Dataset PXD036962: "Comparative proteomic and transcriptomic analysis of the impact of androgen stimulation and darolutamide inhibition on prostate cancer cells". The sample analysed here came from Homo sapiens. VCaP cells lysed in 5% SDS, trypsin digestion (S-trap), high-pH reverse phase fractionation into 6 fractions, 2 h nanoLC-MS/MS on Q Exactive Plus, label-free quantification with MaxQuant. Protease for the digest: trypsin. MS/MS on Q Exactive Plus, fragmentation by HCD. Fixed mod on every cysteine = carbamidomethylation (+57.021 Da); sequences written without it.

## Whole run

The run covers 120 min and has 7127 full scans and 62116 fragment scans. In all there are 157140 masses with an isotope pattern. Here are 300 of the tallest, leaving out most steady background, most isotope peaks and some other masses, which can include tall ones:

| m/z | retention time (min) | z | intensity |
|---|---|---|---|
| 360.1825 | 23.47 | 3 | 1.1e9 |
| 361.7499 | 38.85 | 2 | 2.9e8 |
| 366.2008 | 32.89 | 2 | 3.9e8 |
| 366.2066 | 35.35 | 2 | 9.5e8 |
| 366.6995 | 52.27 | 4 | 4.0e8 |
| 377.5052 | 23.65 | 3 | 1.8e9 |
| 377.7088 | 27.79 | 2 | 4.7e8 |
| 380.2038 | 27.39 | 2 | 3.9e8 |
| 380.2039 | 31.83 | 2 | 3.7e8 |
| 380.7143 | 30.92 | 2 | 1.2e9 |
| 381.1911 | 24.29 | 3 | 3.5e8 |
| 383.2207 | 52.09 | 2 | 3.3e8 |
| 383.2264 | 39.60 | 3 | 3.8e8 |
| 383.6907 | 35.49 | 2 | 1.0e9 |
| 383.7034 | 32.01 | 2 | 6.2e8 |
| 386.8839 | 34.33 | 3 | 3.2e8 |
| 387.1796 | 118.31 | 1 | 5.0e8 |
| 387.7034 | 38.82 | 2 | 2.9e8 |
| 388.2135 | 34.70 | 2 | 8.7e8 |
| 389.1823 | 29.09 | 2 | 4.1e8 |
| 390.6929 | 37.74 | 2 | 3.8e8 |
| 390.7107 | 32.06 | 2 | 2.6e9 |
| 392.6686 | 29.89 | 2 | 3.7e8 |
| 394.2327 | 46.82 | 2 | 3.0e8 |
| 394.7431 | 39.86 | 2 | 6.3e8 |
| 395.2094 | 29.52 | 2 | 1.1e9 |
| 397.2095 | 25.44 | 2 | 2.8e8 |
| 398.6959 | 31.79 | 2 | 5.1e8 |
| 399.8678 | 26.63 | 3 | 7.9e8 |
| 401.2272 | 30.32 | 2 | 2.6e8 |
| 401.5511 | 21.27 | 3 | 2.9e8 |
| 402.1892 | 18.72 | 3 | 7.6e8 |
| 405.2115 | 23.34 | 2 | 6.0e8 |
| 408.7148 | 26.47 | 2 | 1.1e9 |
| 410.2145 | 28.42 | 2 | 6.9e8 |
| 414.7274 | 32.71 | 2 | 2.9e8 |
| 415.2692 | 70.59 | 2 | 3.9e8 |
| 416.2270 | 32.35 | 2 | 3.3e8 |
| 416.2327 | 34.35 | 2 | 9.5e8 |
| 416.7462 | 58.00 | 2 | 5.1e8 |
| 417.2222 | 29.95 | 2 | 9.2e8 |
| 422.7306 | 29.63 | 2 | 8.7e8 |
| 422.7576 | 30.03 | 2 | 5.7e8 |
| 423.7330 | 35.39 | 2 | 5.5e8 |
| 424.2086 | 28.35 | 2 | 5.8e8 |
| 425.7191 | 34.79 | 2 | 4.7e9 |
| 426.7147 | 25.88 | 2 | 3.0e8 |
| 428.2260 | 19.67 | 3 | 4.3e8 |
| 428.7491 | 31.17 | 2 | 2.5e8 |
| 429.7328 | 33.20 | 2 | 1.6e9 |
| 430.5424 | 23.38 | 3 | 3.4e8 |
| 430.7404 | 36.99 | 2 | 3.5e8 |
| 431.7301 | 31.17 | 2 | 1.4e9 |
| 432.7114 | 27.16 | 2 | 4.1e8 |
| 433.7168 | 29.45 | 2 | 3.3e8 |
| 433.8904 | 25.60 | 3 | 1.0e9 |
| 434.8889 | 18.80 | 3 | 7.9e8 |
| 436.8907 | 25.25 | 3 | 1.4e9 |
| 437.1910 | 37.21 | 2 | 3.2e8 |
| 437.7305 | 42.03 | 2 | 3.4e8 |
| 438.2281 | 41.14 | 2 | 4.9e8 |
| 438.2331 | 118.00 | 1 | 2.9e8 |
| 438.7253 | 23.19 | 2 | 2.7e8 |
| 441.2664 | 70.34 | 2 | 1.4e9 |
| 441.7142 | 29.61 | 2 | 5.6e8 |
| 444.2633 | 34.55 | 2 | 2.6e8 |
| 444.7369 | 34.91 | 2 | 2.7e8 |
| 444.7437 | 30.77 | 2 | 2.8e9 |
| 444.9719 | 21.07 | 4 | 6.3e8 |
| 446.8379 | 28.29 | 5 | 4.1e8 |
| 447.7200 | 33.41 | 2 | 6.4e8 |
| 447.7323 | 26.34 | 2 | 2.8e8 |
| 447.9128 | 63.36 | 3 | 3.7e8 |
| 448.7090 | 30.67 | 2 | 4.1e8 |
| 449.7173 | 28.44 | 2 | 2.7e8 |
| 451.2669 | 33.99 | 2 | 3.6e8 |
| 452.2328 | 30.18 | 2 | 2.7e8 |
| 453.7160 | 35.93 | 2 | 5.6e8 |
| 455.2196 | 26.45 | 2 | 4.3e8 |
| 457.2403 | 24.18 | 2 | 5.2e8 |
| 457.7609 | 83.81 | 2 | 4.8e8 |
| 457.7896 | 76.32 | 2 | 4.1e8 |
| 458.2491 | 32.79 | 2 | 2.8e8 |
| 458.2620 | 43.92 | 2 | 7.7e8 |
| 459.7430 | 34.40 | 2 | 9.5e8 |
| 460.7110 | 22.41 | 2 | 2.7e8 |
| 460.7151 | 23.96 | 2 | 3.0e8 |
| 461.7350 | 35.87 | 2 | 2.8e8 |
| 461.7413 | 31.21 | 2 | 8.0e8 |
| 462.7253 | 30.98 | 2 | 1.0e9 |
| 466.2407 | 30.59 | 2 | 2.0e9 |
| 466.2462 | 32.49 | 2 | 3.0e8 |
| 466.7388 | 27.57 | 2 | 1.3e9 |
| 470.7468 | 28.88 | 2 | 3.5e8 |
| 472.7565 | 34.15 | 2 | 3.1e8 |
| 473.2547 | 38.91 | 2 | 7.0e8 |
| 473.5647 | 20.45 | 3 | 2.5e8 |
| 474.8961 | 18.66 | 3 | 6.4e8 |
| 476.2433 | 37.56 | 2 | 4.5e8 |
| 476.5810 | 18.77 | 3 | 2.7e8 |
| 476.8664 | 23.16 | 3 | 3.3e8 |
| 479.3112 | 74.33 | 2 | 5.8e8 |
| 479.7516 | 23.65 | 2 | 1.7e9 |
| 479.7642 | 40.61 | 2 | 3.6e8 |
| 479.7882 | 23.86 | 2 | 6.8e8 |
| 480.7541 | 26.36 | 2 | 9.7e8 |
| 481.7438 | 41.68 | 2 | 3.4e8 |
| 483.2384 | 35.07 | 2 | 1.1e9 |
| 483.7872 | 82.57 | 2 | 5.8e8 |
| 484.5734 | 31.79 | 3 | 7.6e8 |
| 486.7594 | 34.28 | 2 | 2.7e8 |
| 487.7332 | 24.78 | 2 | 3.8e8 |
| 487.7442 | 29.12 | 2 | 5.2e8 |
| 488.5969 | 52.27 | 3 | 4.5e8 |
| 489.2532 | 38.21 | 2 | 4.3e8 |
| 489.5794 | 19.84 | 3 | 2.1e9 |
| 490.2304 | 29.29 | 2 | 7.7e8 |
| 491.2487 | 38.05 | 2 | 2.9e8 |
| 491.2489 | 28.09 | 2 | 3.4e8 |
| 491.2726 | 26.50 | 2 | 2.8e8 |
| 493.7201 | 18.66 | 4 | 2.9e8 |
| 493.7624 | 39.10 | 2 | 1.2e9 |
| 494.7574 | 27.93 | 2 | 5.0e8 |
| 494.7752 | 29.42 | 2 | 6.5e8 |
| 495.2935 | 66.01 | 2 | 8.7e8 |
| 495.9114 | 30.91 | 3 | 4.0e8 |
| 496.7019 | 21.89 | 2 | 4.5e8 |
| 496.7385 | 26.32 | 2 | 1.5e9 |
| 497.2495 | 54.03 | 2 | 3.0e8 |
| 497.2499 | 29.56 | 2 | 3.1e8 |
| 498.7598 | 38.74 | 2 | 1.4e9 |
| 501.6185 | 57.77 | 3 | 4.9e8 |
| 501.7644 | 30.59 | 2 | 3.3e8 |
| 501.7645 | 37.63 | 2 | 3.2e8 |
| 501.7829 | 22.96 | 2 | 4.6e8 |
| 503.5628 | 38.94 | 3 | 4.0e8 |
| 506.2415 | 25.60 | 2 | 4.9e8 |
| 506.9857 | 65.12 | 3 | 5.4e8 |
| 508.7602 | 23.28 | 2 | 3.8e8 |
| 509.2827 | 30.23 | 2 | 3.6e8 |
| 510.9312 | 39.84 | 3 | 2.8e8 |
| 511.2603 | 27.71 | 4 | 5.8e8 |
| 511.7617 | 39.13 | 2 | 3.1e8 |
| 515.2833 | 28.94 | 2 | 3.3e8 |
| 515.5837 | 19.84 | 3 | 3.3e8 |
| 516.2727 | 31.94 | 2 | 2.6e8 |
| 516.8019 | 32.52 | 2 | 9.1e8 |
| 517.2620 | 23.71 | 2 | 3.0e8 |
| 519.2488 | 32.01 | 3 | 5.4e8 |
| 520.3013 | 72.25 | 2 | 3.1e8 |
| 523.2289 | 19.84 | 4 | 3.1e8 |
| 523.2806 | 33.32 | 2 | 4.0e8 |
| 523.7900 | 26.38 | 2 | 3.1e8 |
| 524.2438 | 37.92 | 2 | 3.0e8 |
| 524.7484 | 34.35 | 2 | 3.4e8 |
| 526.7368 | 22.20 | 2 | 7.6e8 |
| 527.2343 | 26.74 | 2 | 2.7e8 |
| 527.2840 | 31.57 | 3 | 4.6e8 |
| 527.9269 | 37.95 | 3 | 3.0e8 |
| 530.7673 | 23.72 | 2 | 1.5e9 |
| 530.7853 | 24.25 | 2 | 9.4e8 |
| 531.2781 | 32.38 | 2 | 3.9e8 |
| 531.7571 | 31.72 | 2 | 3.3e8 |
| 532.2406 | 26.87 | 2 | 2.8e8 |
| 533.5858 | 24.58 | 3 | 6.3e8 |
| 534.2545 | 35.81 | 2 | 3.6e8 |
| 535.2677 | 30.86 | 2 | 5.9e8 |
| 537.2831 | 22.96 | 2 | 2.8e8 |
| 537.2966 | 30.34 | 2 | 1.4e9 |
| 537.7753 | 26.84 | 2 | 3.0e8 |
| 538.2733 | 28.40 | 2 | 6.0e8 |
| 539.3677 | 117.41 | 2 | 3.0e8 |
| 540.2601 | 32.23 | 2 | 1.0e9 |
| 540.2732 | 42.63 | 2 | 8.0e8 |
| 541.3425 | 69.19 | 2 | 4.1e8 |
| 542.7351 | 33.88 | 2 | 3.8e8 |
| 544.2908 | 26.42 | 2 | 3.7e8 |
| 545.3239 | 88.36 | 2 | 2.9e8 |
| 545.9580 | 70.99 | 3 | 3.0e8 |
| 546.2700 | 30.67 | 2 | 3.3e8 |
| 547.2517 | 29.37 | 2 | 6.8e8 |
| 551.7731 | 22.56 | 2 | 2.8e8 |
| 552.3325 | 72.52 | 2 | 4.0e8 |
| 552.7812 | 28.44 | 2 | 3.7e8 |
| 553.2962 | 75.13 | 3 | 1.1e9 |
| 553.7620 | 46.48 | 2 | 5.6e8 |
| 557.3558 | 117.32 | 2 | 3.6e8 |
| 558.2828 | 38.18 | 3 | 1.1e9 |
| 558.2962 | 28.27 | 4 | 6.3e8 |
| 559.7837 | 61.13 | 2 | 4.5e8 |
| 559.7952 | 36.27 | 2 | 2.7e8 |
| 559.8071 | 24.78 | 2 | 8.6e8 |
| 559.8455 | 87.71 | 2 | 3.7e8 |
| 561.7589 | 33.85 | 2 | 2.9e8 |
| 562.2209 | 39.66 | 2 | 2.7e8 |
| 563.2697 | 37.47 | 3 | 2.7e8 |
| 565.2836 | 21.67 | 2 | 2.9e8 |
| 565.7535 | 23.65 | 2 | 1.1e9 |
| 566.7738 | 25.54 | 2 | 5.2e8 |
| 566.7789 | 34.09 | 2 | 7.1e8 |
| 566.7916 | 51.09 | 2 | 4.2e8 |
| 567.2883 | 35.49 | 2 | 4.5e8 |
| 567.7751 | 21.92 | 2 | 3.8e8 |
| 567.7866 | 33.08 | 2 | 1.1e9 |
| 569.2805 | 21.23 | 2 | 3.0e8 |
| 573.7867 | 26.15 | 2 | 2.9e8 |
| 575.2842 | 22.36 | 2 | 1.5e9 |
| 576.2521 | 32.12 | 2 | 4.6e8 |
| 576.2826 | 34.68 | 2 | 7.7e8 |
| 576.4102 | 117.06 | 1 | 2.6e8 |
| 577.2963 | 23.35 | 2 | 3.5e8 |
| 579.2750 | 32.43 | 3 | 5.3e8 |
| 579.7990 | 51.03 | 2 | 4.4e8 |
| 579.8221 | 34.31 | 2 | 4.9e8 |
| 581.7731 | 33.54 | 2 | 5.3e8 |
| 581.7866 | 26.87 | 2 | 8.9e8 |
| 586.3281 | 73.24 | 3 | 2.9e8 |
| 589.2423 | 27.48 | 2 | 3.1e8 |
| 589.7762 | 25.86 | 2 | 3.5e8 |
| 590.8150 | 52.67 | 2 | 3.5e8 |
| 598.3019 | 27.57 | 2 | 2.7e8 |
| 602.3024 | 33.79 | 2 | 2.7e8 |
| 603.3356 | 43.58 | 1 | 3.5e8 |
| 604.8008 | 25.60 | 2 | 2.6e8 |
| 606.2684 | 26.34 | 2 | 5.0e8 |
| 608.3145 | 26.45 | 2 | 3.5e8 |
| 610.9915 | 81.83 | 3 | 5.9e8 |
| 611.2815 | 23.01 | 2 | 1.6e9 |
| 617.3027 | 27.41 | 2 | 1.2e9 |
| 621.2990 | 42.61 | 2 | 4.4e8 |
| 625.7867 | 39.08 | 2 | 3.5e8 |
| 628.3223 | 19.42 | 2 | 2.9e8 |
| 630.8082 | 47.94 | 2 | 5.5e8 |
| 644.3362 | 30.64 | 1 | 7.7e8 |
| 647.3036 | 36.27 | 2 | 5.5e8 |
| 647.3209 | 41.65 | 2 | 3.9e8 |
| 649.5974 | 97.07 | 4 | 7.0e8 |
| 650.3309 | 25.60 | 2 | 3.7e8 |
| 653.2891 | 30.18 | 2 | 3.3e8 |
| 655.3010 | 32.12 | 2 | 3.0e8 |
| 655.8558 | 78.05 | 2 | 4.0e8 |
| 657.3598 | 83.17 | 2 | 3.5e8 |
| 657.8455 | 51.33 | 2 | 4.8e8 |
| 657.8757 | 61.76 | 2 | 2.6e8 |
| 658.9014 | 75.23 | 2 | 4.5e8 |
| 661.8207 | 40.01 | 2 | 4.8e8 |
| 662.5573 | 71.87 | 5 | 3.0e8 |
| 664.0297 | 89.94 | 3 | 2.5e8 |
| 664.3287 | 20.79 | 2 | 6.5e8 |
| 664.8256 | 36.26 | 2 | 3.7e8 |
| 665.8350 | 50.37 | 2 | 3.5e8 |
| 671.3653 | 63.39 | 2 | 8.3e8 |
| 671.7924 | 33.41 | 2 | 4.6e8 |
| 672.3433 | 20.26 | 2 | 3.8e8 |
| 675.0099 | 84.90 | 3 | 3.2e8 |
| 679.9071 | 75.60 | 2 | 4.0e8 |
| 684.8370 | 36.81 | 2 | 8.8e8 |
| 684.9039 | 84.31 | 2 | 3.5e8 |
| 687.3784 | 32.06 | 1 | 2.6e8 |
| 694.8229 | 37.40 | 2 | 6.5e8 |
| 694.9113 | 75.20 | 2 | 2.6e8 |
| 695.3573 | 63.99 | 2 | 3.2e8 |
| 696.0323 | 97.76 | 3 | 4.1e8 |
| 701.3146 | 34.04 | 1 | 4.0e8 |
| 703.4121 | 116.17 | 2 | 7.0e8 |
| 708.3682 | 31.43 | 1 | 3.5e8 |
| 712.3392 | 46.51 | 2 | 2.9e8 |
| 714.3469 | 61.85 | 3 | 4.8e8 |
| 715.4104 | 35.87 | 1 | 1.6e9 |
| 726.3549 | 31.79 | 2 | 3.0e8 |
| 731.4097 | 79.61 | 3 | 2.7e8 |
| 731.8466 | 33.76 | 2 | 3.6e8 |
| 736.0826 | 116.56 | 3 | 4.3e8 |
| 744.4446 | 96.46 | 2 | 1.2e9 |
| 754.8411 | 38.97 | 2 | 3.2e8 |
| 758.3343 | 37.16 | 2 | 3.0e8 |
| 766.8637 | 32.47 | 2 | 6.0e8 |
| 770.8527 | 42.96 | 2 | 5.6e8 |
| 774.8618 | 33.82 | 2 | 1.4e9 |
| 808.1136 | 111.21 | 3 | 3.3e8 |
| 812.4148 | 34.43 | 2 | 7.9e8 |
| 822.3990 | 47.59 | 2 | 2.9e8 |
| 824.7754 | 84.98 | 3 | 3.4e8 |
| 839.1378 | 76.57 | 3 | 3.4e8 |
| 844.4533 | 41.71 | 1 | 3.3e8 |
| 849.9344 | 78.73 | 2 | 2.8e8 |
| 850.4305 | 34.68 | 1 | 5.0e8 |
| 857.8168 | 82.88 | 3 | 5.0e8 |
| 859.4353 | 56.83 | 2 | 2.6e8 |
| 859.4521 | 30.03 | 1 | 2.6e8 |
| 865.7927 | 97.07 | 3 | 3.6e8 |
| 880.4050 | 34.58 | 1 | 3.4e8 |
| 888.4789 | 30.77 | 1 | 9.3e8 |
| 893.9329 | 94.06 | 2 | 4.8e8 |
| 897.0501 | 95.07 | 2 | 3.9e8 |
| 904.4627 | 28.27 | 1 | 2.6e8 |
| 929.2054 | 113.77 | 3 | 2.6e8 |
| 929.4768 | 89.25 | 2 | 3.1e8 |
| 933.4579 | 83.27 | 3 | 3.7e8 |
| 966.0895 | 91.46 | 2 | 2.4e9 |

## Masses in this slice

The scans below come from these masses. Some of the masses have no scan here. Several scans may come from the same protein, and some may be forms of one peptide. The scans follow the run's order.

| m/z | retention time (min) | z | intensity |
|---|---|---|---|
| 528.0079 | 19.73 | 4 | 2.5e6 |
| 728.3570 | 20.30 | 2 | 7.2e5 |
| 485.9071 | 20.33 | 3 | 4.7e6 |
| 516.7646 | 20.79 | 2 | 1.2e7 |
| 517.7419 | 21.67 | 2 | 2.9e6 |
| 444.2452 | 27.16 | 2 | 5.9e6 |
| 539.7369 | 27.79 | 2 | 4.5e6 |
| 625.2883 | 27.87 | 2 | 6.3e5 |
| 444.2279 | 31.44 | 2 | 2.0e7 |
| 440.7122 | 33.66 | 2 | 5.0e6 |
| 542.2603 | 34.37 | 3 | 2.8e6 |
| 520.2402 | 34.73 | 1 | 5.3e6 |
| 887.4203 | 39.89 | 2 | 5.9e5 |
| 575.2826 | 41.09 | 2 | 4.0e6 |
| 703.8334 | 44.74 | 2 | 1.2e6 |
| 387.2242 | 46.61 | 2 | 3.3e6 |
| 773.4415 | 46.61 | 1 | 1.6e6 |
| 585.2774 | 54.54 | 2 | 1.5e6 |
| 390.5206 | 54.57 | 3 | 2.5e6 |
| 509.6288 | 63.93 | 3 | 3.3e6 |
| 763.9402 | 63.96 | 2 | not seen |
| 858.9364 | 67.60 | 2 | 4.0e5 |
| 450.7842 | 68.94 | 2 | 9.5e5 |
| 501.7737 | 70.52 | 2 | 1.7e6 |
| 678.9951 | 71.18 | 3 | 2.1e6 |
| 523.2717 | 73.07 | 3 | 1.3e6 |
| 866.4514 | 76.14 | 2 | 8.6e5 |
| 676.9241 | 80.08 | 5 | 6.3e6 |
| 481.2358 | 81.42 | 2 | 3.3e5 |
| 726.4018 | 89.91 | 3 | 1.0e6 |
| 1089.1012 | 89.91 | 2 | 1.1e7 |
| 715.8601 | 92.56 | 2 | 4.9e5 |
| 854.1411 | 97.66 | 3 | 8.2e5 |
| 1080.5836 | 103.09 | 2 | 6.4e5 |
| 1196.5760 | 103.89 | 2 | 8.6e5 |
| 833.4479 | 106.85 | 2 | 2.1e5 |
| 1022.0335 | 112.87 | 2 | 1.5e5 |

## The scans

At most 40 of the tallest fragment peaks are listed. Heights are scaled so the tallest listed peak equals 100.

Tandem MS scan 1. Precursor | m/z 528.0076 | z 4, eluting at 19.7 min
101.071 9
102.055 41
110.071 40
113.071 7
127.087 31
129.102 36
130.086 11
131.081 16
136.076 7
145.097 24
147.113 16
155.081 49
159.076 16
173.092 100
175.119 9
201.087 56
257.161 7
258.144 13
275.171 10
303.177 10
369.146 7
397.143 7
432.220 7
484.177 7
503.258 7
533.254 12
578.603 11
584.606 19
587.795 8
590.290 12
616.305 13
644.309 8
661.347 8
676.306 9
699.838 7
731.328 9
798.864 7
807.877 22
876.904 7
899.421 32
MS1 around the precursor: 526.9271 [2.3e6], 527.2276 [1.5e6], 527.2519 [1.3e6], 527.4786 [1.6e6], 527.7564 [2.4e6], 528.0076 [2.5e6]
Possible sequences:
  QQHPSKPQQDAEAASAEQR at M+3 [highly likely, 90%]
  TAALHSESHTERDQEIQR at M+1 [less likely, 10%]
The fragments do not clearly separate these candidates.
Annotation, assuming the first:
175.119	y1
303.177	y2
432.220	y3
503.258	y4
590.290	y5
101.071	a1
102.055	Imm-E
110.071	Imm-H

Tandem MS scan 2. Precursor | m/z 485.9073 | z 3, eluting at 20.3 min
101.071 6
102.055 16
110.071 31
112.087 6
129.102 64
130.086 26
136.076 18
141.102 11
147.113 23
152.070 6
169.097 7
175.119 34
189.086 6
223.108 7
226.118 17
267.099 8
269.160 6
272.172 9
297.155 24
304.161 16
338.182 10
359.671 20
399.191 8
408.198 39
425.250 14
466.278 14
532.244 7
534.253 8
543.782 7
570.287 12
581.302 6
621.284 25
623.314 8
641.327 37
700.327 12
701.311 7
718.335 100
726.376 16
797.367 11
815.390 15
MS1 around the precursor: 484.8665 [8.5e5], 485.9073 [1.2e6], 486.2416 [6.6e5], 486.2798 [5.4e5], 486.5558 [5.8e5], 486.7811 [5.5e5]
Possible sequences:
  TDKPGAAPPSTEER [almost certain, 99%]
Annotation:
175.119	y1
304.161	y2
534.253	y4
621.284	y5
718.335	y6
359.671	y6^2+
815.390	y7
408.198	y7^2+
570.287	b6
641.327	b7
700.327	y6-H2O
701.311	y6-NH3
399.191	y7-H2O^2+
623.314	b7-H2O
189.086	a2
141.102	internal AP-CO
169.097	internal AP
226.118	internal PGA
297.155	internal PGAA
102.055	Imm-E
112.087	Imm-R-NH3

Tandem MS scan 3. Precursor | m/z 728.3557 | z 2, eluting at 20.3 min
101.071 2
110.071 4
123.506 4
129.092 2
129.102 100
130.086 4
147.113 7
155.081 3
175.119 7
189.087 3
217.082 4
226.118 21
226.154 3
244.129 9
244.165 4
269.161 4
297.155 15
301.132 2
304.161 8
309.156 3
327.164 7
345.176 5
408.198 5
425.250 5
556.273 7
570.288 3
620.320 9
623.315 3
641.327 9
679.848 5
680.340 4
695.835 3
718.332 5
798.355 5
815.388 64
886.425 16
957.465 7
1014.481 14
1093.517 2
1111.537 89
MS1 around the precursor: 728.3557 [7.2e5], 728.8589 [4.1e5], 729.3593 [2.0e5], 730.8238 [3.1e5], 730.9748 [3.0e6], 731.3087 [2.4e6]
The same neutral mass as scan 2, at another charge and at about the same time. Shared peaks include scan 2's b6, b7, y1, y2, y6, y7 and y7^2+.
Possible sequences:
  TDKPGAAPPSTEER [almost certain, 99%]
Annotation:
175.119	y1
304.161	y2
718.332	y6
815.388	y7
408.198	y7^2+
886.425	y8
957.465	y9
1014.481	y10
1111.537	y11
556.273	y11^2+
620.320	y12^2+
217.082	b2
345.176	b3
570.288	b6
641.327	b7
798.355	y7-NH3
1093.517	y11-H2O
327.164	b3-H2O
623.315	b7-H2O
189.087	a2
155.081	internal PG
226.118	internal PGA
226.154	internal KP
244.129	internal DK
297.155	internal PGAA

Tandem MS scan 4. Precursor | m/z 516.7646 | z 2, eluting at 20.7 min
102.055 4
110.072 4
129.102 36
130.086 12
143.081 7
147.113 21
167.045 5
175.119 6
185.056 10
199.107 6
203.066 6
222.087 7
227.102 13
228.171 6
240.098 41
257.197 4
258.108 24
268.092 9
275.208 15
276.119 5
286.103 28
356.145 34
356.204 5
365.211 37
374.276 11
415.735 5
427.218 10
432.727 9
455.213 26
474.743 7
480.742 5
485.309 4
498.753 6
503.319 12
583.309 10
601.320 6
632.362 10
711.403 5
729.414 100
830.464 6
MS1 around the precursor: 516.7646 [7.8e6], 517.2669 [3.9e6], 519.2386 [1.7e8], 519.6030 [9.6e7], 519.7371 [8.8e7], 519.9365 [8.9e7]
Possible sequences:
  [Formyl]-SSTPEEVKK [highly likely, 85%]
Annotation:
147.113	y1
275.208	y2
374.276	y3
503.319	y4
632.362	y5
729.414	y6
365.211	y6^2+
830.464	y7
415.735	y7^2+
203.066	b2
129.102	y1-H2O
130.086	y1-NH3
257.197	y2-H2O
485.309	y4-H2O
711.403	y6-H2O
356.204	y6-H2O^2+
185.056	b2-H2O
286.103	b3-H2O
276.119	a3
199.107	internal TP
227.102	internal PE
228.171	internal VK
356.145	internal PEE
455.213	internal PEEV
583.309	internal PEEVK
102.055	Imm-E

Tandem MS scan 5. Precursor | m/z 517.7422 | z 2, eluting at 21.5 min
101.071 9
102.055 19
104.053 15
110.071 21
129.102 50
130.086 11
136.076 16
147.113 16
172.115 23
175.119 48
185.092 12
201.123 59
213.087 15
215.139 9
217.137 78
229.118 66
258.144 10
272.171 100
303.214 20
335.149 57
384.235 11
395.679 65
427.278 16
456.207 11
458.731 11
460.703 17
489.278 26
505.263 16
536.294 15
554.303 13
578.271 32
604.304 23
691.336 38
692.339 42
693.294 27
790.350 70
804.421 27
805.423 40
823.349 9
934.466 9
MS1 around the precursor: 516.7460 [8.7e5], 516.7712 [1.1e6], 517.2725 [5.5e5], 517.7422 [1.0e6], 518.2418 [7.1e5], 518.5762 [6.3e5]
Possible sequences:
  MLPDKDCR [almost certain, 99%]
Annotation:
175.119	y1
335.149	y2
578.271	y4
693.294	y5
790.350	y6
395.679	y6^2+
217.137	a2
456.207	internal PDKD
104.053	Imm-M

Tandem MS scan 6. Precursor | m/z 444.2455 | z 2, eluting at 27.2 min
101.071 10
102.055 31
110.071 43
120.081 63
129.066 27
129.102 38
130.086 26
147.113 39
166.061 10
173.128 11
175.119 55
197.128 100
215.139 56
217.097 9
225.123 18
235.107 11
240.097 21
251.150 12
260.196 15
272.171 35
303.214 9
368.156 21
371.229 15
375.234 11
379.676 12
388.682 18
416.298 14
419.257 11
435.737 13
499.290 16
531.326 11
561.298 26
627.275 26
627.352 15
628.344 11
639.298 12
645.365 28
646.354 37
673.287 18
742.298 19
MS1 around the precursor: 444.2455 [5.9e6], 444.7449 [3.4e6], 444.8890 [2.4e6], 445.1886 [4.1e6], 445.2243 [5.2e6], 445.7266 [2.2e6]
Possible sequences:
  EIEQQIK [about even, 45%]
  ELEQQLK [less likely, 20%]
  ELQEQLK [less likely, 5%]
Annotation, assuming the first:
147.113	y1
260.196	y2
645.365	y5
129.102	y1-H2O
130.086	y1-NH3
371.229	y3-NH3
499.290	y4-NH3
627.352	y5-H2O
225.123	b2-H2O
102.055	a1
215.139	a2
435.737	precursor-NH3^2+
101.071	Imm-Q

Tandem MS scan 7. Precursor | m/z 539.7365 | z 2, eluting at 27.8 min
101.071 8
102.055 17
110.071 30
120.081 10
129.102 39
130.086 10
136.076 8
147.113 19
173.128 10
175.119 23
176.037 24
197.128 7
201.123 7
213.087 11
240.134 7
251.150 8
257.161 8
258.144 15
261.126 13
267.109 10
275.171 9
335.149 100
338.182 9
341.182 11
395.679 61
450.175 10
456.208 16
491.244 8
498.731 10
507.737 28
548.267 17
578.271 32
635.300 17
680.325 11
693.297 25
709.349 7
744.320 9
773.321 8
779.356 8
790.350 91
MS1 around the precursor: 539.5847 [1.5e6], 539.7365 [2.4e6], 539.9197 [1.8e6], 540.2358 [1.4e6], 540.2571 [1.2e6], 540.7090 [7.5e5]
Compared with scan 5, this peptide measures about 43.99 Da heavier. Shared peaks include that scan's y1, y2, y4, y5, y6 and y6^2+.
Possible sequences:
  [Formyl]-M[Oxidation]LPDKDCR [highly likely, 90%]
Annotation:
175.119	y1
335.149	y2
450.175	y3
578.271	y4
693.297	y5
790.350	y6
395.679	y6^2+
176.037	b1
744.320	b6
773.321	y6-NH3
680.325	b6-CH4SO
261.126	a2
507.737	precursor-CH4SO^2+
213.087	internal PD
341.182	internal PDK
456.208	internal PDKD

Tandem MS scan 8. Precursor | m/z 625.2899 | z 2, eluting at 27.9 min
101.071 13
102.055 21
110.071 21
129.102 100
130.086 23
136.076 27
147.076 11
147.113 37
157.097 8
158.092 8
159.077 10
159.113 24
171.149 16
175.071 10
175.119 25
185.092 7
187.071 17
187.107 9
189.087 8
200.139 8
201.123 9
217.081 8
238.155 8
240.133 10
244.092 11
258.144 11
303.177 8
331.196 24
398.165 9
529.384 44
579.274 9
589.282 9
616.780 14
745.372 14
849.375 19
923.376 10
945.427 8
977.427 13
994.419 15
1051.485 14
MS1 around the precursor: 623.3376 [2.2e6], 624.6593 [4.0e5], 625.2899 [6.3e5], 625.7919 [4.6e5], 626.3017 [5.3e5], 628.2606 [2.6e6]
Possible sequences:
  [Formyl]-VKADQDSEAMK [about even, 40%]
Annotation:
147.113	y1
923.376	y8
994.419	y9
129.102	y1-H2O
130.086	y1-NH3
238.155	b2-H2O
616.780	precursor-NH3^2+
101.071	Imm-Q
102.055	Imm-E

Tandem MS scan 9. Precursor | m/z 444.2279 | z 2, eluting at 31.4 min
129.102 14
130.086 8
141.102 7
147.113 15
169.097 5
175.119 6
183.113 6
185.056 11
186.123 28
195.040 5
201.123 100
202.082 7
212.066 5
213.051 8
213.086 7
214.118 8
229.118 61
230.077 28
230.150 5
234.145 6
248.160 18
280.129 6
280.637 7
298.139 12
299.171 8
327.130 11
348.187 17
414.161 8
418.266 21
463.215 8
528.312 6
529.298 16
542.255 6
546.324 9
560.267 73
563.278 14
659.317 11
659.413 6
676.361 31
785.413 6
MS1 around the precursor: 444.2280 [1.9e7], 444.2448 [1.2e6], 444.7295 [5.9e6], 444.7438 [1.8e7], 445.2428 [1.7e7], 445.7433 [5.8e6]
Possible sequences:
  DLVPDNSK [almost certain, 99%]
Annotation:
147.113	y1
234.145	y2
348.187	y3
463.215	y4
560.267	y5
280.637	y5^2+
229.118	b2
129.102	y1-H2O
130.086	y1-NH3
542.255	y5-H2O
201.123	a2
202.082	internal NS
213.086	internal PD
230.077	internal DN
327.130	internal PDN
414.161	internal PDNS

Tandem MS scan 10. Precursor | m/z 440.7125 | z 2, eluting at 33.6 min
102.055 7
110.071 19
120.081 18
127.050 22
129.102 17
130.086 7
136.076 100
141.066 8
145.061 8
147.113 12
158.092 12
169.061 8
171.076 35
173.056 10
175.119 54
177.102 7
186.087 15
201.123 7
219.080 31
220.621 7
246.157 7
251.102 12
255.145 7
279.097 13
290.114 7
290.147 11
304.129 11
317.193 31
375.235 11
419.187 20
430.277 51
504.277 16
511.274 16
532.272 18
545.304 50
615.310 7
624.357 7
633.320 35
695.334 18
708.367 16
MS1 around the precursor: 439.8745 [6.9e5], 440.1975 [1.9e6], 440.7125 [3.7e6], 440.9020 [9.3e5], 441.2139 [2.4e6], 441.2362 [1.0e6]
Possible sequences:
  GDYDIAAR [almost certain, 99%]
Annotation:
175.119	y1
246.157	y2
317.193	y3
430.277	y4
545.304	y5
708.367	y6
173.056	b2
158.092	y1-NH3
145.061	a2
251.102	internal DY-CO
279.097	internal DY
136.076	Imm-Y

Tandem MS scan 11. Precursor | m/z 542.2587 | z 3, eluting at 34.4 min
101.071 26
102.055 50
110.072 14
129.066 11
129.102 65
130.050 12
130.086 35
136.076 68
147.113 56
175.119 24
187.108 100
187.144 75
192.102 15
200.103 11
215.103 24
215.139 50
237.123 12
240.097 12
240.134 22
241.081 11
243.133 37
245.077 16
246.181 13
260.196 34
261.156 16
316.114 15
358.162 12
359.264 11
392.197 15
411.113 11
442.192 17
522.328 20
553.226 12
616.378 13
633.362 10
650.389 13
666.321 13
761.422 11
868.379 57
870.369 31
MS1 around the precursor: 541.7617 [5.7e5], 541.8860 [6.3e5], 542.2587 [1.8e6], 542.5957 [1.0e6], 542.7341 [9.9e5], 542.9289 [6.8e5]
Possible sequences:
  EKSDEEEQQYVIK [highly likely, 90%]
Annotation:
147.113	y1
260.196	y2
359.264	y3
522.328	y4
650.389	y5
129.102	y1-H2O
130.086	y1-NH3
633.362	y5-NH3
761.422	y6-NH3
240.134	b2-H2O
442.192	b4-H2O
102.055	a1
101.071	Imm-Q
136.076	Imm-Y

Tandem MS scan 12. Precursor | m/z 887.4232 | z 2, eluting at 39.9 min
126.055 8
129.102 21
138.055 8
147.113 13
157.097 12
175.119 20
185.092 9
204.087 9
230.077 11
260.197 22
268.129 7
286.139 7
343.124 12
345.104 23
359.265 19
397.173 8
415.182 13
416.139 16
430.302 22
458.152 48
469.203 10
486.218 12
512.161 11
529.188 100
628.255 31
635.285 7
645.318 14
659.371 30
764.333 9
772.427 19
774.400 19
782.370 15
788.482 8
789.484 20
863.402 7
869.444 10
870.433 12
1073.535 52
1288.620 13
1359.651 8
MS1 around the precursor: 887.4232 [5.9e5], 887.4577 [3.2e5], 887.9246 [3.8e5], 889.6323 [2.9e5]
Possible sequences:
  SPTEASQPIVEEEETK [almost certain, 99%]
Annotation:
147.113	y1
635.285	y5
764.333	y6
863.402	y7
1073.535	y9
1288.620	y11
1359.651	y12
185.092	b2
286.139	b3
415.182	b4
486.218	b5
129.102	y1-H2O
268.129	b3-H2O
397.173	b4-H2O
157.097	a2

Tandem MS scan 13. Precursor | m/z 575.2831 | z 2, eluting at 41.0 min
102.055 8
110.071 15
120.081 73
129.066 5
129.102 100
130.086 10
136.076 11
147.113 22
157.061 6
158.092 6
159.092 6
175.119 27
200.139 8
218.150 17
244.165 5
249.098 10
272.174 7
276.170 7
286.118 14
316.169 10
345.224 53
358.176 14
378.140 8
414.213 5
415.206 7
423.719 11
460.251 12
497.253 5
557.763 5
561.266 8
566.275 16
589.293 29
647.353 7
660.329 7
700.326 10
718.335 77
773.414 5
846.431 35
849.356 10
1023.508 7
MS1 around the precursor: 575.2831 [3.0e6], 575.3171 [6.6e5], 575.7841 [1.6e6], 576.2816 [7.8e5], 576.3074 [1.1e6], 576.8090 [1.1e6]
Possible sequences:
  [Formyl]-QFKEEDGLR [highly likely, 85%]
Annotation:
175.119	y1
345.224	y3
460.251	y4
589.293	y5
718.335	y6
846.431	y7
423.719	y7^2+
497.253	y8^2+
157.061	b1
561.266	b4
158.092	y1-NH3
700.326	y6-H2O
286.118	b2-H2O
414.213	b3-H2O
129.066	a1
566.275	precursor-H2O^2+
276.170	internal FK
102.055	Imm-E
120.081	Imm-F

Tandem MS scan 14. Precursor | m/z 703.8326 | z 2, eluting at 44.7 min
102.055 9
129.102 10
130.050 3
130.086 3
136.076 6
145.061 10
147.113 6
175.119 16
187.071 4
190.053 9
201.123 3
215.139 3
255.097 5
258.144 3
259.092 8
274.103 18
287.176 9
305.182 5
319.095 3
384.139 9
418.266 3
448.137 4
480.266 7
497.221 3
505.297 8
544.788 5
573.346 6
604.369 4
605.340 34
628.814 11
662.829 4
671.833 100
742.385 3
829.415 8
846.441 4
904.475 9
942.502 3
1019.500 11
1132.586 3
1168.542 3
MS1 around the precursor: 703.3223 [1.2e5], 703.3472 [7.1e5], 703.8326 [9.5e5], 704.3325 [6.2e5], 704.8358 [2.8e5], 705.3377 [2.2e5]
Possible sequences:
  [Acetyl]-M[Oxidation]EELSADEIRR [almost certain, 99%]
Annotation:
175.119	y1
573.346	y4
846.441	y7
480.266	y8^2+
544.788	y9^2+
190.053	b1
319.095	b2
448.137	b3
742.385	y6-NH3
829.415	y7-NH3
942.502	y8-NH3
255.097	b2-CH4SO
384.139	b3-CH4SO
497.221	b4-CH4SO
1168.542	b10-CH4SO
671.833	precursor-CH4SO^2+
102.055	Imm-E

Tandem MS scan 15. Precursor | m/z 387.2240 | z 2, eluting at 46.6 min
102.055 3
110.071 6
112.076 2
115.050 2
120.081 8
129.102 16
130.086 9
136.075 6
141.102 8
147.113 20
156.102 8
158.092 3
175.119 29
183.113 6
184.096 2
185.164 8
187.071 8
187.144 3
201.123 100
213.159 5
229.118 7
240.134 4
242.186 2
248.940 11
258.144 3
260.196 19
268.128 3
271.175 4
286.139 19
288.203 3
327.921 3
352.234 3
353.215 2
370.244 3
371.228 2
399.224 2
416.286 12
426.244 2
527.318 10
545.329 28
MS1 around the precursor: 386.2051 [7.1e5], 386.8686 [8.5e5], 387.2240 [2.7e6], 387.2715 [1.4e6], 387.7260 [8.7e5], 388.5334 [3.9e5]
Possible sequences:
  DIEGVIK [highly likely, 95%]
Annotation:
147.113	y1
260.196	y2
416.286	y4
545.329	y5
229.118	b2
129.102	y1-H2O
130.086	y1-NH3
242.186	y2-H2O
527.318	y5-H2O
201.123	a2
185.164	internal VI-CO
187.071	internal EG
213.159	internal VI
268.128	internal EGV-H2O
286.139	internal EGV
399.224	internal IEGV
102.055	Imm-E

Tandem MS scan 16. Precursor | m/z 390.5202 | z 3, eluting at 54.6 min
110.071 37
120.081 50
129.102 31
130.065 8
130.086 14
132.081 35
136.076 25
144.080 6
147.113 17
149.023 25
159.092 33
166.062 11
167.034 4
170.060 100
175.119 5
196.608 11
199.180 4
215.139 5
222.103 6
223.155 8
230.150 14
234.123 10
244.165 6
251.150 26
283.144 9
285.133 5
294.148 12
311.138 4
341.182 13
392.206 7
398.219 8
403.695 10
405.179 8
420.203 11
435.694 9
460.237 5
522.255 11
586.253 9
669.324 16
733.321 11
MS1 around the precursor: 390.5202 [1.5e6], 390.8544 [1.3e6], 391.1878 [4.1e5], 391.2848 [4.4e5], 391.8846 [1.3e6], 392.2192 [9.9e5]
Possible sequences:
  WLHFYEM[Oxidation]K [almost certain, 99%]
Annotation:
147.113	y1
294.148	y2
586.253	y4
733.321	y5
435.694	y6^2+
129.102	y1-H2O
130.086	y1-NH3
230.150	y2-CH4SO
405.179	y3-H2O
522.255	y4-CH4SO
669.324	y5-CH4SO
403.695	y6-CH4SO^2+
398.219	internal LHF
110.071	Imm-H
120.081	Imm-F
136.076	Imm-Y
159.092	Imm-W

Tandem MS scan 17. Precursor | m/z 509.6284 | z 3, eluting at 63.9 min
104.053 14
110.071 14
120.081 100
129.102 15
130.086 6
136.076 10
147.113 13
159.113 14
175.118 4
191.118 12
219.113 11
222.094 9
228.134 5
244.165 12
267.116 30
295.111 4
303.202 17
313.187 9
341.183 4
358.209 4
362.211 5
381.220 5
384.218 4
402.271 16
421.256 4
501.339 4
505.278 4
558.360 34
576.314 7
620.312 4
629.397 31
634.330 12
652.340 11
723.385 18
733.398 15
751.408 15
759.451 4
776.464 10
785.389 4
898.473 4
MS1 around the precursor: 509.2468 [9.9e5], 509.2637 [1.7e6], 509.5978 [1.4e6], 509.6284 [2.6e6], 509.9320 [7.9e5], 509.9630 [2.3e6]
Possible sequences:
  IGLHSGSVFAGVVGVK [almost certain, 99%]
Annotation:
147.113	y1
303.202	y3
402.271	y4
501.339	y5
558.360	y6
629.397	y7
776.464	y8
421.256	b4
652.340	b7
751.408	b8
898.473	b9
129.102	y1-H2O
130.086	y1-NH3
634.330	b7-H2O
733.398	b8-H2O
191.118	internal FA-CO
219.113	internal FA
228.134	internal AGV
313.187	internal GVVG
110.071	Imm-H
120.081	Imm-F

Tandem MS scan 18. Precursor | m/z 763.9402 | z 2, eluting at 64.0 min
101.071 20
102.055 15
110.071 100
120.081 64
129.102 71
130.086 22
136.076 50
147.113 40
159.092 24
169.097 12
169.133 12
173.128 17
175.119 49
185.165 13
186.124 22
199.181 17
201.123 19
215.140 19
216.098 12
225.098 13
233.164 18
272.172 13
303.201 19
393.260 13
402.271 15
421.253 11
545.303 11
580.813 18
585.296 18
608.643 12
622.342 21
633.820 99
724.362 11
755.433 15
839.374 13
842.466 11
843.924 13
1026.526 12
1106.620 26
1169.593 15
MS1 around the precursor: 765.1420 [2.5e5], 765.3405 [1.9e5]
Same neutral mass as scan 17, at another charge and at about the same time. Recurring here: that scan's b4, y1, y3 and y4.
Possible sequences:
  IGLHSGSVFAGVVGVK [highly likely, 90%]
Annotation:
147.113	y1
303.201	y3
402.271	y4
1106.620	y12
622.342	y13^2+
421.253	b4
1026.526	b11
129.102	y1-H2O
130.086	y1-NH3
545.303	y12-NH3^2+
393.260	a4
755.433	precursor-NH3^2+
110.071	Imm-H
120.081	Imm-F

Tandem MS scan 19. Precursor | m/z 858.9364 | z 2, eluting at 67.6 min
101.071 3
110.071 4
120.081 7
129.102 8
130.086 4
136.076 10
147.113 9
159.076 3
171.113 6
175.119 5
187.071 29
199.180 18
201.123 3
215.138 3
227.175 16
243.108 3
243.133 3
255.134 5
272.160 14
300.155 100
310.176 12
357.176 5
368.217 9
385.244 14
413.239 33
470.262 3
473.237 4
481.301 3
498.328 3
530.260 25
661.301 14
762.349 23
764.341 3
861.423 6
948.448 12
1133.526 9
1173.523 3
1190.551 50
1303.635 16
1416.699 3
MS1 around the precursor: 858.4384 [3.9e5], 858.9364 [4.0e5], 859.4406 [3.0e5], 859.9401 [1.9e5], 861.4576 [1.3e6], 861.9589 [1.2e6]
Possible sequences:
  GEILIGGQSVTMGYYK at M+1 [highly likely, 90%]
Annotation:
147.113	y1
310.176	y2
473.237	y3
530.260	y4
661.301	y5
762.349	y6
861.423	y7
948.448	y8
1133.526	y10
1190.551	y11
1303.635	y12
187.071	b2
300.155	b3
413.239	b4
129.102	y1-H2O
130.086	y1-NH3
1173.523	y11-NH3
159.076	a2
272.160	a3
385.244	a4
171.113	internal IG
199.180	internal IL-CO
201.123	internal VT
215.138	internal EI-CO
227.175	internal IL
243.108	internal GGQ
243.133	internal EI
101.071	Imm-Q
136.076	Imm-Y

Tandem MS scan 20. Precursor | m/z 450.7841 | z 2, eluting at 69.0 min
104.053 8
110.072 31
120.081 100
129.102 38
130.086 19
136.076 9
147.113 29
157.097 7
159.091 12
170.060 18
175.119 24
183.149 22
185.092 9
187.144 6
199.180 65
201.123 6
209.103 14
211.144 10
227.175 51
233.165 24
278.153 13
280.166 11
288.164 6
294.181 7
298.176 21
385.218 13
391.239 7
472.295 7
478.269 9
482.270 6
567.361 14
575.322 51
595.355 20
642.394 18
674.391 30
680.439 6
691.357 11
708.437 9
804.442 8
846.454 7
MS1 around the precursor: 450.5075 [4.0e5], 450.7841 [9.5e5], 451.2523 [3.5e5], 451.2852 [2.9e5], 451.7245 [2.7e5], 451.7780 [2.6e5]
Possible sequences:
  LLVPSLMK [almost certain, 99%]
Annotation:
147.113	y1
278.153	y2
391.239	y3
478.269	y4
575.322	y5
288.164	y5^2+
674.391	y6
227.175	b2
129.102	y1-H2O
130.086	y1-NH3
199.180	a2
280.166	internal PSL-H2O
298.176	internal PSL
104.053	Imm-M

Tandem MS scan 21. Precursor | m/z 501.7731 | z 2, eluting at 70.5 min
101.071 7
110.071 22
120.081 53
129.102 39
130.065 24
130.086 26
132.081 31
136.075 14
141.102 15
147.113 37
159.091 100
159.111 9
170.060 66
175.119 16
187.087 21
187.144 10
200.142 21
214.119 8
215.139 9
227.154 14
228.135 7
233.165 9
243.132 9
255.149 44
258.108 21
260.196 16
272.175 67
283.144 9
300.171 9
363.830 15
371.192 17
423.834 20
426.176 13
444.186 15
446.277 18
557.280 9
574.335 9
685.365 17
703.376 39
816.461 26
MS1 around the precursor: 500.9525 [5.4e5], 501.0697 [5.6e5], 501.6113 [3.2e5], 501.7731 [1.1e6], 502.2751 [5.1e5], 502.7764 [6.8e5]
Possible sequences:
  WIEQWIK [almost certain, 99%]
Annotation:
147.113	y1
260.196	y2
446.277	y3
574.335	y4
703.376	y5
816.461	y6
300.171	b2
129.102	y1-H2O
130.086	y1-NH3
685.365	y5-H2O
272.175	a2
371.192	internal IEQ
426.176	internal EQW-H2O
444.186	internal EQW
101.071	Imm-Q
159.091	Imm-W

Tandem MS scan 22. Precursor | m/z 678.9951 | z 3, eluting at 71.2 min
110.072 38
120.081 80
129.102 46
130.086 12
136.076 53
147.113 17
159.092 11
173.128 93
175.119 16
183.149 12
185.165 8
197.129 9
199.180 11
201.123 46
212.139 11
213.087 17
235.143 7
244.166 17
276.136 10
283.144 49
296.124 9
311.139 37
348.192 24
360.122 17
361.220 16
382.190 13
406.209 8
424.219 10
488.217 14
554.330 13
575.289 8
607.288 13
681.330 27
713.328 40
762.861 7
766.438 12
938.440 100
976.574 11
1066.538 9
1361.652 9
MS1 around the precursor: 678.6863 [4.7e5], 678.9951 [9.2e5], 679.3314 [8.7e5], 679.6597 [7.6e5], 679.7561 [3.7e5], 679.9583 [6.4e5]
Possible sequences:
  SIFYVPDM[Oxidation]KPSMFDVSR [almost certain, 99%]
Annotation:
175.119	y1
361.220	y3
938.440	y8
1066.538	y9
607.288	y10^2+
713.328	y12^2+
762.861	y13^2+
201.123	b2
348.192	b3
575.289	y10-CH4SO^2+
1361.652	y12-CH4SO
681.330	y12-CH4SO^2+
173.128	a2
197.129	internal VP
213.087	internal PD
276.136	internal M[Oxidation]K
283.144	internal FY-CO
311.139	internal FY
360.122	internal PDM[Oxidation]
488.217	internal PDM[Oxidation]K
120.081	Imm-F
136.076	Imm-Y

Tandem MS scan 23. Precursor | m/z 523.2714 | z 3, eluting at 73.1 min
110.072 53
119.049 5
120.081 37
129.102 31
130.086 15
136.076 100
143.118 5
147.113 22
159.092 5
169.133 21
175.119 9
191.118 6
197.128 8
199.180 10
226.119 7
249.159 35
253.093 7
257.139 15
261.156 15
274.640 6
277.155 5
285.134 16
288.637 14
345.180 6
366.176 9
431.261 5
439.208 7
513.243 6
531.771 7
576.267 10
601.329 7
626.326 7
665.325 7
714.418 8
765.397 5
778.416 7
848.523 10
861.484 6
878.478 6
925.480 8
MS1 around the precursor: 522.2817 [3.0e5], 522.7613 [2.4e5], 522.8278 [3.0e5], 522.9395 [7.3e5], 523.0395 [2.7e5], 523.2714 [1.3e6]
Possible sequences: none found

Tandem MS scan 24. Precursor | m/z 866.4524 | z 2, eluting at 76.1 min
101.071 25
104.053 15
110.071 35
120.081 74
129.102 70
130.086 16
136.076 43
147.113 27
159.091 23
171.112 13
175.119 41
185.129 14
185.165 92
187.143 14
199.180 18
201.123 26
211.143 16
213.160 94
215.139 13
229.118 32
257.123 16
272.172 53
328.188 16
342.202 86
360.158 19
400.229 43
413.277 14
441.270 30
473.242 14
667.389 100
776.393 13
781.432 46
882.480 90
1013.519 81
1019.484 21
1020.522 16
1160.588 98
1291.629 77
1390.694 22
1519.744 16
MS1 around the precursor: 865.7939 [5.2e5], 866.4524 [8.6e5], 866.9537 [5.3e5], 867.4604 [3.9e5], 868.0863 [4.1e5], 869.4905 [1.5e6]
Possible sequences:
  LVEVMFMTNPAVQPR [almost certain, 99%]
Annotation:
175.119	y1
272.172	y2
400.229	y3
667.389	y6
781.432	y7
882.480	y8
1013.519	y9
1160.588	y10
1291.629	y11
1390.694	y12
1519.744	y13
213.160	b2
342.202	b3
441.270	b4
185.165	a2
413.277	a4
171.112	internal AV
201.123	internal VE-CO
229.118	internal VE
328.188	internal VEV
360.158	internal EVM
101.071	Imm-Q
104.053	Imm-M
120.081	Imm-F

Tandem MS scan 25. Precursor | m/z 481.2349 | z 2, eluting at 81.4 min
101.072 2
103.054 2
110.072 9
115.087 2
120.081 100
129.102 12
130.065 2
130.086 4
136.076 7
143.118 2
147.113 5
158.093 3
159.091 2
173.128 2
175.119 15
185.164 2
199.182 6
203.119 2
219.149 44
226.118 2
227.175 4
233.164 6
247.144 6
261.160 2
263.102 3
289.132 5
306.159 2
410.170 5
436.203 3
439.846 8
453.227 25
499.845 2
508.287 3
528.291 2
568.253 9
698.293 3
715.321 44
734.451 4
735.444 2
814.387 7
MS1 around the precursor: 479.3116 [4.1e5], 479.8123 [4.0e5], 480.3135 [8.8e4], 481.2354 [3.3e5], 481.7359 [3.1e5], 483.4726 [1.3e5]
Possible sequences:
  FVFDFMR [almost certain, 99%]
Annotation:
175.119	y1
306.159	y2
453.227	y3
568.253	y4
715.321	y5
814.387	y6
247.144	b2
158.093	y1-NH3
289.132	y2-NH3
436.203	y3-NH3
698.293	y5-NH3
219.149	a2
263.102	internal FD
410.170	internal FDF
120.081	Imm-F

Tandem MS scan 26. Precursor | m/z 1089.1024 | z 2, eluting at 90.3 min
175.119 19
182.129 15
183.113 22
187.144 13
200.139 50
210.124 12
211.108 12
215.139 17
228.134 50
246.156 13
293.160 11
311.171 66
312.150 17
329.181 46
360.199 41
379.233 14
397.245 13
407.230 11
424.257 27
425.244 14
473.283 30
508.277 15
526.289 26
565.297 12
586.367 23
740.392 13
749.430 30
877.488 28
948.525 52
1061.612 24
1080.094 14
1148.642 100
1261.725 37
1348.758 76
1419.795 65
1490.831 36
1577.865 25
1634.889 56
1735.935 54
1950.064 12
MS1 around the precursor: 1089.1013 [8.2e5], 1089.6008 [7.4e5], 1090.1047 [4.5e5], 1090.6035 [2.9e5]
Possible sequences:
  QVTITGSAASISLAQYLINAR [almost certain, 99%]
Annotation:
175.119	y1
246.156	y2
360.199	y3
473.283	y4
586.367	y5
749.430	y6
877.488	y7
948.525	y8
1061.612	y9
1148.642	y10
1261.725	y11
1348.758	y12
1419.795	y13
1490.831	y14
1577.865	y15
1634.889	y16
1735.935	y17
1950.064	y19
228.134	b2
329.181	b3
210.124	b2-H2O
211.108	b2-NH3
311.171	b3-H2O
424.257	b4-H2O
425.244	b4-NH3
526.289	b5-NH3
740.392	b8-H2O
200.139	a2
1080.094	precursor-H2O^2+
187.144	internal TI-CO
215.139	internal TI

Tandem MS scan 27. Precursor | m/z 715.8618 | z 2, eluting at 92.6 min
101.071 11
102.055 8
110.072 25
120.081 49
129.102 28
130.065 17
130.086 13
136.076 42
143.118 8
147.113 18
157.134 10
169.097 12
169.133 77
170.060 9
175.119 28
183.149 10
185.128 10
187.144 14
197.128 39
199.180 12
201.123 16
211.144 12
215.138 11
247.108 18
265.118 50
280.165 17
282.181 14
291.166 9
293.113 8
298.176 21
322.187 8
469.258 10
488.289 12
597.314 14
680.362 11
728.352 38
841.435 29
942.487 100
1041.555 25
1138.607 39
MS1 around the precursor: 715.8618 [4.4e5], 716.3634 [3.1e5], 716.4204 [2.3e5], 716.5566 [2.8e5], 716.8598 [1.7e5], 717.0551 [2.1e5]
Possible sequences:
  EYPVTLMQFFR [almost certain, 99%]
Annotation:
175.119	y1
322.187	y2
469.258	y3
597.314	y4
728.352	y5
841.435	y6
942.487	y7
1041.555	y8
1138.607	y9
293.113	b2
102.055	a1
265.118	a2
169.133	internal PV-CO
187.144	internal TL-CO
197.128	internal PV
201.123	internal VT
215.138	internal TL
280.165	internal PVT-H2O
298.176	internal PVT
101.071	Imm-Q
120.081	Imm-F
136.076	Imm-Y

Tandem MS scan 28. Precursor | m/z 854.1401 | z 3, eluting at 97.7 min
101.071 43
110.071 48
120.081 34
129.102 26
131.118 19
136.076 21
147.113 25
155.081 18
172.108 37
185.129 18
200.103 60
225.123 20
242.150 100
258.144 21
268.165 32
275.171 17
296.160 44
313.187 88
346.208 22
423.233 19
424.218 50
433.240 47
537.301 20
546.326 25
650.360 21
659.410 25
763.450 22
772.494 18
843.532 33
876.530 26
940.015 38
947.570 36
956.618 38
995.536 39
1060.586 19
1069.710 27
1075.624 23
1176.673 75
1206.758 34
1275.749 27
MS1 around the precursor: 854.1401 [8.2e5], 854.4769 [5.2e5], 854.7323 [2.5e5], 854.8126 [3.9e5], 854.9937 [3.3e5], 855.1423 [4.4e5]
Possible sequences:
  QALQLQGDDANSLHLLALLLSAQK [almost certain, 99%]
Annotation:
147.113	y1
275.171	y2
346.208	y3
433.240	y4
546.326	y5
659.410	y6
772.494	y7
843.532	y8
956.618	y9
1069.710	y10
1206.758	y11
940.015	y18^2+
1060.586	y20^2+
200.103	b2
313.187	b3
129.102	y1-H2O
258.144	y2-NH3
995.536	y19-NH3^2+
296.160	b3-NH3
423.233	b4-H2O
424.218	b4-NH3
537.301	b5-NH3
101.071	a1
172.108	a2
242.150	internal LQ
110.071	Imm-H
Apparently also in the isolation window: LATFVTQALIQLYAR (2+), giving b2 185.129, y5 650.360, y6 763.450, y7 876.530, y8 947.570, y9 1075.624, y10 1176.673, y11 1275.749

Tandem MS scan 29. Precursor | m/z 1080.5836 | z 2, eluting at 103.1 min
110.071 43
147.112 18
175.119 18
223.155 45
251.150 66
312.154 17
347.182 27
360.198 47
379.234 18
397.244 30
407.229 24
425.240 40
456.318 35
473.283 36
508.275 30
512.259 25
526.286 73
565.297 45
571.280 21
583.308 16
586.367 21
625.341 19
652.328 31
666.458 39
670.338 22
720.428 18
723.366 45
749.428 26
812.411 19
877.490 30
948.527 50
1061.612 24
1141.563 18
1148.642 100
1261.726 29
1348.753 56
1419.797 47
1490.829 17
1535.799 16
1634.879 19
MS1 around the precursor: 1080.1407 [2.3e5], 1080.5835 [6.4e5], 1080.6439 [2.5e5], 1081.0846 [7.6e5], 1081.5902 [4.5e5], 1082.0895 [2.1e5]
Against scan 26, this peptide measures about 17.04 Da lighter. Recurring here: scan 26's y8, y9, y10, y11, y12, y13, y14 and y16.
Possible sequences:
  Q[Ammonia-loss]VTITGSAASISLAQYLINAR [more likely than not, 70%]
Annotation:
175.119	y1
360.198	y3
473.283	y4
586.367	y5
749.428	y6
877.490	y7
948.527	y8
1061.612	y9
1148.642	y10
1261.726	y11
1348.753	y12
1419.797	y13
1490.829	y14
1634.879	y16
312.154	b3
425.240	b4
526.286	b5
583.308	b6
670.338	b7
812.411	b9
407.229	b4-H2O
508.275	b5-H2O
565.297	b6-H2O
652.328	b7-H2O
723.366	b8-H2O
397.244	a4

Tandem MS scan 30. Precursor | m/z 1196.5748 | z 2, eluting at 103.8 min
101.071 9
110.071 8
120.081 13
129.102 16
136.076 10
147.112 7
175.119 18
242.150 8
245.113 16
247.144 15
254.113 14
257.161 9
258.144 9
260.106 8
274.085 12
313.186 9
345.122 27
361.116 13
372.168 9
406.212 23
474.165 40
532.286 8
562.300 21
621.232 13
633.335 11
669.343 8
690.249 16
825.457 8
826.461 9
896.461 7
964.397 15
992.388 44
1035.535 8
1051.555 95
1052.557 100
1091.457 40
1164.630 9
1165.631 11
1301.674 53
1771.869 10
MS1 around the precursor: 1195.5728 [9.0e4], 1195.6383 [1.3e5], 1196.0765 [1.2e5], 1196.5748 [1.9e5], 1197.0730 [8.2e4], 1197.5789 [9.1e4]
Possible sequences:
  [Acetyl]-ACAEFSFHVPSLEELAGVMQK [almost certain, 99%]
Annotation:
147.112	y1
406.212	y3
562.300	y5
633.335	y6
1301.674	y12
274.085	b2
345.122	b3
474.165	b4
621.232	b5
992.388	b8
1091.457	b9
129.102	y1-H2O
257.161	y2-H2O
258.144	y2-NH3
690.249	b6-H2O
964.397	a8
242.150	internal LAG
260.106	internal MQ
361.116	internal CAE
372.168	internal SFH
669.343	internal PSLEEL
101.071	Imm-Q
110.071	Imm-H
120.081	Imm-F

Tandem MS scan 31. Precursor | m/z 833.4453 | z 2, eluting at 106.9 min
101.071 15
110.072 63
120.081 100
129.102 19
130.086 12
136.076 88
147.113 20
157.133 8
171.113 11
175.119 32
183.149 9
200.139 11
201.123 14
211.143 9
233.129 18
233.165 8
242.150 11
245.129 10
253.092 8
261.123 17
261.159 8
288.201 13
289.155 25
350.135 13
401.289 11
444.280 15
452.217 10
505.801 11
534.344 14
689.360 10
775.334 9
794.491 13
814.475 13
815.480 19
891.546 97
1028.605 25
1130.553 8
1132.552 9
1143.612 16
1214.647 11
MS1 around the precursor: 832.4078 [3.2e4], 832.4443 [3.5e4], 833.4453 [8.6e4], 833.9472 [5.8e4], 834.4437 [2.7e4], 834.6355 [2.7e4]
Possible sequences:
  [Formyl]-LFYADHPFIFLVR [highly likely, 85%]
Annotation:
175.119	y1
534.344	y4
794.491	y6
891.546	y7
1028.605	y8
1143.612	y9
1214.647	y10
689.360	y11^2+
289.155	b2
452.217	b3
775.334	b6
1132.552	b9
261.159	a2
245.129	internal PF
253.092	internal DH
350.135	internal YAD
110.072	Imm-H
120.081	Imm-F
136.076	Imm-Y

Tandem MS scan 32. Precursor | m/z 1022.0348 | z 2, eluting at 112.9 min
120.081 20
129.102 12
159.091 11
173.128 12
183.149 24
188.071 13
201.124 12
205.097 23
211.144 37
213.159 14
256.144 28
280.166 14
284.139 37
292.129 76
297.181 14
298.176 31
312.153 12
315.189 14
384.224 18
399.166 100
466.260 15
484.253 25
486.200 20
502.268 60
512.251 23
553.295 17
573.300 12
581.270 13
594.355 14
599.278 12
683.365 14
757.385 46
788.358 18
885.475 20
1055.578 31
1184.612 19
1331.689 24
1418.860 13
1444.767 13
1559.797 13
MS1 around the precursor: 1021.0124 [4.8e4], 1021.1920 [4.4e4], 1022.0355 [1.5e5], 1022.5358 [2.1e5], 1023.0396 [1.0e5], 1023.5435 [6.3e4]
Possible sequences:
  ISPWDLFEGLKPSAPLSW [almost certain, 99%]
Annotation:
205.097	y1
292.129	y2
502.268	y4
573.300	y5
757.385	y7
885.475	y8
1055.578	y10
1184.612	y11
1331.689	y12
1444.767	y13
1559.797	y14
201.124	b2
298.176	b3
484.253	b4
599.278	b5
280.166	b3-H2O
581.270	b5-H2O
683.365	b12-H2O^2+
173.128	a2
183.149	internal PL-CO
211.144	internal PL
256.144	internal PW-CO
284.139	internal PW
384.224	internal KPSA
399.166	internal PWD
466.260	internal PSAPL
512.251	internal PWDL
553.295	internal PSAPLS
788.358	internal PWDLFE
120.081	Imm-F
159.091	Imm-W

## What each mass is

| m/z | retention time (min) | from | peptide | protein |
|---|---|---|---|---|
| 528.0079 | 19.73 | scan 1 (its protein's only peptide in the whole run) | QQHPSKPQQDAEAASAEQR at M+3 | MAML3 (rests on one peptide) |
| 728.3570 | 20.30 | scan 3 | TDKPGAAPPSTEER | MED12 |
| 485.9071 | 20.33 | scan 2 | TDKPGAAPPSTEER | MED12 |
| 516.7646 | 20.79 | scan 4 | [Formyl]-SSTPEEVKK | CFL1 |
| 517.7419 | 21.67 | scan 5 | MLPDKDCR | CFL1 |
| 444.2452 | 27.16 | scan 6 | EIEQQIK (only a guess) | MED12 (or a close relative), if the peptide is right |
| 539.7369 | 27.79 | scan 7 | [Formyl]-M[Oxidation]LPDKDCR | CFL1 |
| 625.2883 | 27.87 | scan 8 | [Formyl]-VKADQDSEAMK (only a guess) | TLN1, if the peptide is right |
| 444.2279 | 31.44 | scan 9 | DLVPDNSK | RTRAF |
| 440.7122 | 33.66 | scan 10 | GDYDIAAR | VPS41 |
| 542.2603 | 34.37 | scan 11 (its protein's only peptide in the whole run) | EKSDEEEQQYVIK | ZNF451 (rests on one peptide) |
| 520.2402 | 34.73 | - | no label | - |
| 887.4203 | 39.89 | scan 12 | SPTEASQPIVEEEETK | DDX47 |
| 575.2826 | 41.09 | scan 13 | [Formyl]-QFKEEDGLR | VAPB |
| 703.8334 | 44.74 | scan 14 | [Acetyl]-M[Oxidation]EELSADEIRR | UBE4B |
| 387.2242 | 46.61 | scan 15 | DIEGVIK | UCKL1 |
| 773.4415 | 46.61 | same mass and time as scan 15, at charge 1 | DIEGVIK | UCKL1 |
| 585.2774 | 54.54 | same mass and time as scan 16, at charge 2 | WLHFYEM[Oxidation]K | C11orf54 |
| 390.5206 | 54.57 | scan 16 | WLHFYEM[Oxidation]K | C11orf54 |
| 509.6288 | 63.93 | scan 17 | IGLHSGSVFAGVVGVK | GUCY1A1 |
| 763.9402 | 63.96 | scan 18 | IGLHSGSVFAGVVGVK | GUCY1A1 |
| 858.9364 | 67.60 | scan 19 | GEILIGGQSVTMGYYK at M+1 | ACSL3 |
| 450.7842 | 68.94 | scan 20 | LLVPSLMK | UBE4B |
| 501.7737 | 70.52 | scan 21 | WIEQWIK | AK6 |
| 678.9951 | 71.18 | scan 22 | SIFYVPDM[Oxidation]KPSMFDVSR | TRAP1 |
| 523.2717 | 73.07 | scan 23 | no label | - |
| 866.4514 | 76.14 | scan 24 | LVEVMFMTNPAVQPR | UBE4B |
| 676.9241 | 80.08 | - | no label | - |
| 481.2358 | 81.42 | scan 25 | FVFDFMR | WDFY3 |
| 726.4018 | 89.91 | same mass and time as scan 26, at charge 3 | QVTITGSAASISLAQYLINAR | PCBP1 |
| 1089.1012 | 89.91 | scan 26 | QVTITGSAASISLAQYLINAR | PCBP1 |
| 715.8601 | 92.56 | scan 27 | EYPVTLMQFFR | WDFY3 |
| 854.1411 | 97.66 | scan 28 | QALQLQGDDANSLHLLALLLSAQK | TTC7B |
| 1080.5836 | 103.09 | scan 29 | Q[Ammonia-loss]VTITGSAASISLAQYLINAR (uncertain) | PCBP1, if the peptide is right |
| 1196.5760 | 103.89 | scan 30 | [Acetyl]-ACAEFSFHVPSLEELAGVMQK | C11orf54 |
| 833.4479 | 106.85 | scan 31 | [Formyl]-LFYADHPFIFLVR | SERPINH1 |
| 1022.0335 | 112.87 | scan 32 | ISPWDLFEGLKPSAPLSW | MED12 |

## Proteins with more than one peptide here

- Scans 2, 3 and 32: 2 peptides of Mediator of RNA polymerase II transcription subunit 12 (MED12, Q93074). These scans cover residues 1685-1702 and 1769-1782 of its 2177 residues. Scan 6 may belong here too.
- Scans 4, 5 and 7: 2 peptides of Cofilin-1 (CFL1, P23528). These scans cover residues 23-31 and 74-81 of its 166 residues.
- Scans 14, 20 and 24: 3 peptides of Ubiquitin conjugation factor E4 B (UBE4B, O95155). These scans cover residues 1-11, 934-948 and 965-972 of its 1302 residues.
- Scans 16 and 30: 2 peptides of Ester hydrolase C11orf54 (C11orf54, Q9H0W9). These scans cover residues 2-22 and 237-244 of its 315 residues.
- Scans 25 and 27: 2 peptides of WD repeat and FYVE domain-containing protein 3 (WDFY3, Q8IZQ1). These scans cover residues 1866-1876 and 1961-1967 of its 3526 residues.